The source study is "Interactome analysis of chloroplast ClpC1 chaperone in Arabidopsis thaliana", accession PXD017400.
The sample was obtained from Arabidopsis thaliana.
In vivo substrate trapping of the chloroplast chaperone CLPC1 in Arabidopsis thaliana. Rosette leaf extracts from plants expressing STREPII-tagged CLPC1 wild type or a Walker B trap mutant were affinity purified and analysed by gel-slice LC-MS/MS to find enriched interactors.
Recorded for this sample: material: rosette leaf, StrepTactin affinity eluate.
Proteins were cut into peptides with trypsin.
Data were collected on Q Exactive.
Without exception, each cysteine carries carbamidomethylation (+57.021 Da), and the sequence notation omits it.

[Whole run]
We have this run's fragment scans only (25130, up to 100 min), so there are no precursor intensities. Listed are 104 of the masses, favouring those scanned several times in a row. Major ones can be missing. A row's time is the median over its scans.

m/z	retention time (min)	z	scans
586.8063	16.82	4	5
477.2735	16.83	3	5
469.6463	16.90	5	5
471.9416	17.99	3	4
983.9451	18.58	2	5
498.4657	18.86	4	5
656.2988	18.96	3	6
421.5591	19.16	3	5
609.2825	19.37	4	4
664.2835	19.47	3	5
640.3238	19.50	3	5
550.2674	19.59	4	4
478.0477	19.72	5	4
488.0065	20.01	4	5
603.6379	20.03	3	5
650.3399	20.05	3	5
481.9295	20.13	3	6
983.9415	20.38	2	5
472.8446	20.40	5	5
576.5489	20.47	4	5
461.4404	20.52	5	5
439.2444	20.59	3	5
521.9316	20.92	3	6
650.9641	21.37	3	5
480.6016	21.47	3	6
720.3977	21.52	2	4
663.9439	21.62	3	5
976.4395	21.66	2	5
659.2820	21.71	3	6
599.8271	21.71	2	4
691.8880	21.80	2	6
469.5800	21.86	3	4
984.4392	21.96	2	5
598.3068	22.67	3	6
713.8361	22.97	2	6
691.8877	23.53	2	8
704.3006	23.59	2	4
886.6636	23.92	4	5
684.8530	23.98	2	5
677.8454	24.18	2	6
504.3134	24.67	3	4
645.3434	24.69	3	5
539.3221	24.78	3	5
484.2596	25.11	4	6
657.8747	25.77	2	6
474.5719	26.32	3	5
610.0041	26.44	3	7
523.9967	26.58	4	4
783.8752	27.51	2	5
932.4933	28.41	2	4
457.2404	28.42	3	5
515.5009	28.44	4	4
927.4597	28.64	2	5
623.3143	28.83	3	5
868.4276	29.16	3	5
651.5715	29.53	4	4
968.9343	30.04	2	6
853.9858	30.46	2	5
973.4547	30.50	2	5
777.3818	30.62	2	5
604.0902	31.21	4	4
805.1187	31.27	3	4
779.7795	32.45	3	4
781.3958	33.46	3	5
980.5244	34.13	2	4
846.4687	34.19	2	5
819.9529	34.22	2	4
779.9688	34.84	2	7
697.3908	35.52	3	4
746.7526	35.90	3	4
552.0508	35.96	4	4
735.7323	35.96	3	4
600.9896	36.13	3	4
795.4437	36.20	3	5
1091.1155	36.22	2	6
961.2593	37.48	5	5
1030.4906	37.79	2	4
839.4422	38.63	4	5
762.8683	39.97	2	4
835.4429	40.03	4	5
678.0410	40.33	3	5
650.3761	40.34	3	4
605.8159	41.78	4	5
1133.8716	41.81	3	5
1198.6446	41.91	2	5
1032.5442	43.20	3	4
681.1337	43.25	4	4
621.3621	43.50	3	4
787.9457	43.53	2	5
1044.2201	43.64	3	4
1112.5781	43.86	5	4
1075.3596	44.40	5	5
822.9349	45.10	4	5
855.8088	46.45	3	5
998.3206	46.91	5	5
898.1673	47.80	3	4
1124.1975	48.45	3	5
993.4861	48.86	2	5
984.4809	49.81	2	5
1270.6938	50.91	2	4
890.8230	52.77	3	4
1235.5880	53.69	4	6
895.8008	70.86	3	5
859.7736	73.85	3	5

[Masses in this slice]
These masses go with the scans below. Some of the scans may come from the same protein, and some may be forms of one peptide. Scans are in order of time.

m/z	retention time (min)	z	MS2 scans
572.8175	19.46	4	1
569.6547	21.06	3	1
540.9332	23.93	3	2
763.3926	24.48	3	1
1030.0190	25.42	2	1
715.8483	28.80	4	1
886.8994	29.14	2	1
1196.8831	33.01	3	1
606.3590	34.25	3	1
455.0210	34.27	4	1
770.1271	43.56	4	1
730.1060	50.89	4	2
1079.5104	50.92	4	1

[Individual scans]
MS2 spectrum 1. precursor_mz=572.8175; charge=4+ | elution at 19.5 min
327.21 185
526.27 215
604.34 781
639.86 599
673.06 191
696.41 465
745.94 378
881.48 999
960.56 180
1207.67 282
Best hit: GVDPAASQAVLAPTKPGKGPPSNK isolated at M+1
How sure: 60%
Other candidates: none found
Protein: Translation initiation factor IF-2, chloroplastic (At1g17220, Q9SHI1), if the peptide is right
Labelled peaks: y12^2 (604.34), y13^2 (639.86), y14^2 (696.41), y15^2 (745.94), y9 (881.48), y12 (1207.67)

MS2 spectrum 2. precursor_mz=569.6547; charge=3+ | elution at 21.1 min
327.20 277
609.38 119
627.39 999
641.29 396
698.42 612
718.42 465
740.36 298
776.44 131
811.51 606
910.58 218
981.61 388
Best hit: GVDPAASQAVLAPTKPGK
How sure: 90%
Other candidates: none found
Protein: Translation initiation factor IF-2, chloroplastic (At1g17220, Q9SHI1)
Labelled peaks: y6-H2O (609.38), y6 (627.39), y7 (698.42), y15^2 (718.42), y8 (811.51), y9 (910.58), y10 (981.61)

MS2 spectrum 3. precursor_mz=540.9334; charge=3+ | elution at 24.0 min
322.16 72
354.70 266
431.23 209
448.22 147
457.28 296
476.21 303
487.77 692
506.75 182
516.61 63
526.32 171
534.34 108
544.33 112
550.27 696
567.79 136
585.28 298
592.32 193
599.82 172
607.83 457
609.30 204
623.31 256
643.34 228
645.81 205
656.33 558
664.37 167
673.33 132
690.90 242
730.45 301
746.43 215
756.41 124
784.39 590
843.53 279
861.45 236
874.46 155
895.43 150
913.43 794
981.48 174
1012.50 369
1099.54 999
Best hit: SSAYLSVEQACIHR
How sure: 90%
Other candidates: none found
Protein: Small ribosomal subunit protein bS1c (RPS1, Q93VC7)
Labelled peaks: y7-H2O^2 (448.22), y8^2 (506.75), y9^2 (550.27), y5 (656.33), y6 (784.39), y7-H2O (895.43), y7 (913.43), y8 (1012.50), y9 (1099.54)

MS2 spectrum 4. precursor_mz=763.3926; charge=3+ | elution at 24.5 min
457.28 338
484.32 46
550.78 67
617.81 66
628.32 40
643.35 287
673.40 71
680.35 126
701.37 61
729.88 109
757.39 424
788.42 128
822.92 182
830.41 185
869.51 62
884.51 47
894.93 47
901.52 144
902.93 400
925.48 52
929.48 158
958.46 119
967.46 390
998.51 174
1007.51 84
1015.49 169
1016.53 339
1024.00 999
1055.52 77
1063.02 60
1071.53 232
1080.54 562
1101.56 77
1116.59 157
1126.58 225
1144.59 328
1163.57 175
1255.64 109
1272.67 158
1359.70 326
Best hit: KLLECGEVSQQDIDRIQEK
How sure: 99%
Other candidates: none found
Protein: 2-oxoglutarate dehydrogenase, mitochondrial (At3g55410, F4IWV2)
Labelled peaks: b4 (484.32), y10-NH3^2 (628.32), y5 (673.40), y11^2 (680.35), b6 (701.37), y12^2 (729.88), prec-H2O^3 (757.39), y6 (788.42), y14^2 (822.92), b7 (830.41), y7 (901.52), y15^2 (902.93), b8 (929.48), y16-H2O^2 (958.46), y16^2 (967.46), b9-H2O (998.51), y17-NH3^2 (1015.49), y8 (1016.53), y17^2 (1024.00), b18-NH3^2 (1063.02), b18^2 (1071.53), y18^2 (1080.54), y9-H2O (1126.58), b10 (1144.59), y10-NH3 (1255.64), y10 (1272.67), y11 (1359.70)

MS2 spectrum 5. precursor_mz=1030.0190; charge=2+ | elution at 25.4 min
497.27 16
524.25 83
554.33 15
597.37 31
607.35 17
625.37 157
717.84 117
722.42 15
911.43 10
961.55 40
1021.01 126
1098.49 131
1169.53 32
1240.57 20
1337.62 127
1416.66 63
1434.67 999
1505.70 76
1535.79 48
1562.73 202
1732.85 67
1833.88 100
Best hit: KPTGLGAPPAAPASGFDGYER
How sure: 99%
Other candidates: none found
Protein: Coatomer subunit gamma (At4g34450, Q0WW26)
Labelled peaks: y4 (524.25), b6 (554.33), b7-H2O (607.35), b7 (625.37), y14^2 (717.84), b8 (722.42), b11 (961.55), prec-H2O^2 (1021.01), y10 (1098.49), y11 (1169.53), y12 (1240.57), y13 (1337.62), y14-H2O (1416.66), y14 (1434.67), y15 (1505.70), b17 (1535.79), y16 (1562.73), y18 (1732.85), y19 (1833.88)

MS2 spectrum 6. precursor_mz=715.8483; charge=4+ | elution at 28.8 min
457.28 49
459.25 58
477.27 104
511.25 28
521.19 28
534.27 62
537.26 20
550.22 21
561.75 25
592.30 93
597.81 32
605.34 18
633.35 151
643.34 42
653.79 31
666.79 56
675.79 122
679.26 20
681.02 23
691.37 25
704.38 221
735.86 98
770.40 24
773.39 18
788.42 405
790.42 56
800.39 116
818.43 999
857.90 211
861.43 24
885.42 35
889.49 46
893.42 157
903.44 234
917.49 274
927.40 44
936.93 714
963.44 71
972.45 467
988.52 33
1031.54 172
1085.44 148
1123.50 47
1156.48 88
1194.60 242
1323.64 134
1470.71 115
Best hit: GIHPEVANVASADEFEYKDPVDGSVSK
How sure: 99%
Other candidates: none found
Protein: Probable phosphoglucomutase, cytoplasmic 2 (At1g70730, Q9SGC1)
Labelled peaks: b9^2 (459.25), y5 (477.27), int PEVAN (511.25), b5 (534.27), y11^2 (597.81), a6 (605.34), b6 (633.35), y7 (691.37), b7 (704.38), y13^2 (735.86), y8-H2O (770.40), y8 (788.42), a8 (790.42), y14^2 (800.39), b8 (818.43), y15^2 (857.90), a9 (889.49), y16^2 (893.42), y9 (903.44), b9 (917.49), y17^2 (936.93), y18-H2O^2 (963.44), y18^2 (972.45), b10 (988.52), y10 (1031.54), y11 (1194.60), y12 (1323.64), y13 (1470.71)

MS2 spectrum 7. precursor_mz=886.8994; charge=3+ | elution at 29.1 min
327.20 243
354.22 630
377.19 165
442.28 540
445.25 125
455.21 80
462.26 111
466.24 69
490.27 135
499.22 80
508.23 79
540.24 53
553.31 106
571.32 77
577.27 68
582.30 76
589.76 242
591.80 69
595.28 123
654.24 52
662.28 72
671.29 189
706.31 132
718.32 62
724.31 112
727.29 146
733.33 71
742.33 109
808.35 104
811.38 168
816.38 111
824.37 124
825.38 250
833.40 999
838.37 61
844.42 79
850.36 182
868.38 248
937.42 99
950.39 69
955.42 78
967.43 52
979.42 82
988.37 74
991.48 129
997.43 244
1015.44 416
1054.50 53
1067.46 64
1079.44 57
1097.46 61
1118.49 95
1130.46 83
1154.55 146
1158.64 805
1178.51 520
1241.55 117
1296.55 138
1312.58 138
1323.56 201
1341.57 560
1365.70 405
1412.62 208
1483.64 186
Best hit: no confident match

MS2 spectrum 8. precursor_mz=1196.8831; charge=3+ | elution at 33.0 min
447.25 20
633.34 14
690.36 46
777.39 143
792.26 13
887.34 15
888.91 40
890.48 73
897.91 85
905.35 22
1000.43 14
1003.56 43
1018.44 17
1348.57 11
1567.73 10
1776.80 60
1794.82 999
Best hit: none found

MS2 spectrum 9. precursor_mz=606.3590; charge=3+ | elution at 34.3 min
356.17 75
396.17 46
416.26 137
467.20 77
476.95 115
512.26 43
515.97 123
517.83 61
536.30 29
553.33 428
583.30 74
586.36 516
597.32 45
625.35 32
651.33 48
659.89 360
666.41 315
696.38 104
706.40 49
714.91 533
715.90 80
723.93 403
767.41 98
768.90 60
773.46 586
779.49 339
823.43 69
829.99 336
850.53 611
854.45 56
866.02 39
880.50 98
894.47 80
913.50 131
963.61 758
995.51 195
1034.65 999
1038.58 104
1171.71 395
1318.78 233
Best hit: SALVQFHALALLHQIR
How sure: 99%
Other candidates: none found
Protein: Coatomer subunit gamma (At4g34450, Q0WW26)
Labelled peaks: y3 (416.26), int VQFH (512.26), y13^3 (515.97), y9^2 (517.83), y4-NH3 (536.30), y4 (553.33), y10^2 (586.36), y11^2 (659.89), y5 (666.41), y12^2 (723.93), y13^2 (773.46), y6 (779.49), y14^2 (829.99), y7 (850.53), b8 (854.45), y8 (963.61), y9 (1034.65), b10 (1038.58), y10 (1171.71), y11 (1318.78)

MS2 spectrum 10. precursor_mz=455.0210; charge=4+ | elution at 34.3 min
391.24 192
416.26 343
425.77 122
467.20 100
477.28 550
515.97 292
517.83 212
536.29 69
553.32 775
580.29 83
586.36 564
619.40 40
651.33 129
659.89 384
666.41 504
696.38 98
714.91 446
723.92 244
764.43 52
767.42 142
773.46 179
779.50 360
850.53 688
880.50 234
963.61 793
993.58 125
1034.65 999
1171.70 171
Same neutral mass as scan 9, in a different charge state and at about the same time. Recurring here: that scan's y9, y9^2, y10, y10^2, y11^2, y12^2, y13^2 and y13^3.
Best hit: SALVQFHALALLHQIR
How sure: 99%
Other candidates: none found
Protein: Coatomer subunit gamma (At4g34450, Q0WW26)
Labelled peaks: y10^3 (391.24), y3 (416.26), y7^2 (425.77), y13^3 (515.97), y9^2 (517.83), y4-NH3 (536.29), y4 (553.32), y10^2 (586.36), y11^2 (659.89), y5 (666.41), y12^2 (723.92), y13^2 (773.46), y6 (779.50), y7 (850.53), y8 (963.61), y9 (1034.65), y10 (1171.70)

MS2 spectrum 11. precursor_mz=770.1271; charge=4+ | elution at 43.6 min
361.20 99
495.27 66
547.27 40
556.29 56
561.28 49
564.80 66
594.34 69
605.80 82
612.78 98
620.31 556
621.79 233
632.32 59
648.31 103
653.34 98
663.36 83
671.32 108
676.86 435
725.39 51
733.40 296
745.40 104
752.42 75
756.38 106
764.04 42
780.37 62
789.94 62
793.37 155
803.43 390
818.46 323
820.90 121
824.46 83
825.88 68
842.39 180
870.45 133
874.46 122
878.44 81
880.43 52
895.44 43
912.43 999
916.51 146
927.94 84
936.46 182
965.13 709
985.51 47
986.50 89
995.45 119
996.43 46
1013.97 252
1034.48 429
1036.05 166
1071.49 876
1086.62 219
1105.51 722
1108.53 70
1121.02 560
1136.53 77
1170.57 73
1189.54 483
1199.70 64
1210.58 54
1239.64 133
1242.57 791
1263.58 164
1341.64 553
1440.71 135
Best hit: ALSAPIFHVN[+0.9840]GDDVEAVVHACELAAEWR
How sure: 98%
Other candidates: none found
Protein: 2-oxoglutarate dehydrogenase, mitochondrial (At3g55410, F4IWV2)
Labelled peaks: y2 (361.20), int PIFH (495.27), y4 (561.28), int PIFHV (594.34), y10-H2O^2 (612.78), y10^2 (621.79), y5 (632.32), y11^2 (671.32), y6 (745.40), y13^2 (756.38), y21^3 (793.37), y14^2 (820.90), y22^3 (842.39), y24^3 (912.43), y16^2 (927.94), y26^3 (965.13), y18^2 (1013.97), y8 (1034.48), y19^2 (1071.49), y9 (1105.51), y20^2 (1121.02), y21^2 (1189.54), y10 (1242.57), y11 (1341.64), y12 (1440.71)

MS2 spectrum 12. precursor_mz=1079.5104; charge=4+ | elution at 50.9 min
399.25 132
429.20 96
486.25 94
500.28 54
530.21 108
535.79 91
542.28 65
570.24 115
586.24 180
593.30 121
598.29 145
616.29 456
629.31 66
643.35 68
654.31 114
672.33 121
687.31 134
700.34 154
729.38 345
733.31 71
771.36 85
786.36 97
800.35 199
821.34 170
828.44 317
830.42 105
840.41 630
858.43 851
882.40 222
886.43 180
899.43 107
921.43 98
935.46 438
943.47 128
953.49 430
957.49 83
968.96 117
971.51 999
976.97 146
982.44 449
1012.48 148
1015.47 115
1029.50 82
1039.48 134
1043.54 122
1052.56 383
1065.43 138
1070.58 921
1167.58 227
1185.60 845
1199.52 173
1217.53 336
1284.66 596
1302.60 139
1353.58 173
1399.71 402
Best hit: none found

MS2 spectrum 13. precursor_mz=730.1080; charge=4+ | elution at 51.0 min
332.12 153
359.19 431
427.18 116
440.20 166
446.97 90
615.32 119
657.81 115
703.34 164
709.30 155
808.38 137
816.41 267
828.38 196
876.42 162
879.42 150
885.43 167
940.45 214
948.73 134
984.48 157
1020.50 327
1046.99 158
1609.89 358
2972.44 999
Best hit: none found

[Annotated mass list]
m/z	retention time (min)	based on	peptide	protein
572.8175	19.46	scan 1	GVDPAASQAVLAPTKPGKGPPSNK isolated at M+1 (uncertain)	At1g17220, if the peptide is right
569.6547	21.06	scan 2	GVDPAASQAVLAPTKPGK	At1g17220
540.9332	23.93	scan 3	SSAYLSVEQACIHR	RPS1
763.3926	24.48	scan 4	KLLECGEVSQQDIDRIQEK	2-oxoglutarate dehydrogenase, mitochondrial (F4IWV2)
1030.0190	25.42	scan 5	KPTGLGAPPAAPASGFDGYER	At4g34450
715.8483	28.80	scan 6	GIHPEVANVASADEFEYKDPVDGSVSK	At1g70730
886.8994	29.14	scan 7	unknown	-
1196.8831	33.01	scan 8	unknown	-
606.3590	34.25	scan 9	SALVQFHALALLHQIR	At4g34450
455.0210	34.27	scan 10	SALVQFHALALLHQIR	At4g34450
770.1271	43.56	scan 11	ALSAPIFHVN[+0.9840]GDDVEAVVHACELAAEWR	2-oxoglutarate dehydrogenase, mitochondrial (F4IWV2)
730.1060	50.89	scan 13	unknown	-
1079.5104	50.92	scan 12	unknown	-

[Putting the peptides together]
- Scans 4 and 11: 2 peptides of 2-oxoglutarate dehydrogenase, mitochondrial (At3g55410, F4IWV2). These scans cover residues 455-482 and 531-549 of its 1017 residues.
- Scans 5, 9 and 10: 2 peptides of Coatomer subunit gamma (At4g34450, Q0WW26). These scans cover residues 191-206 and 604-624 of its 886 residues.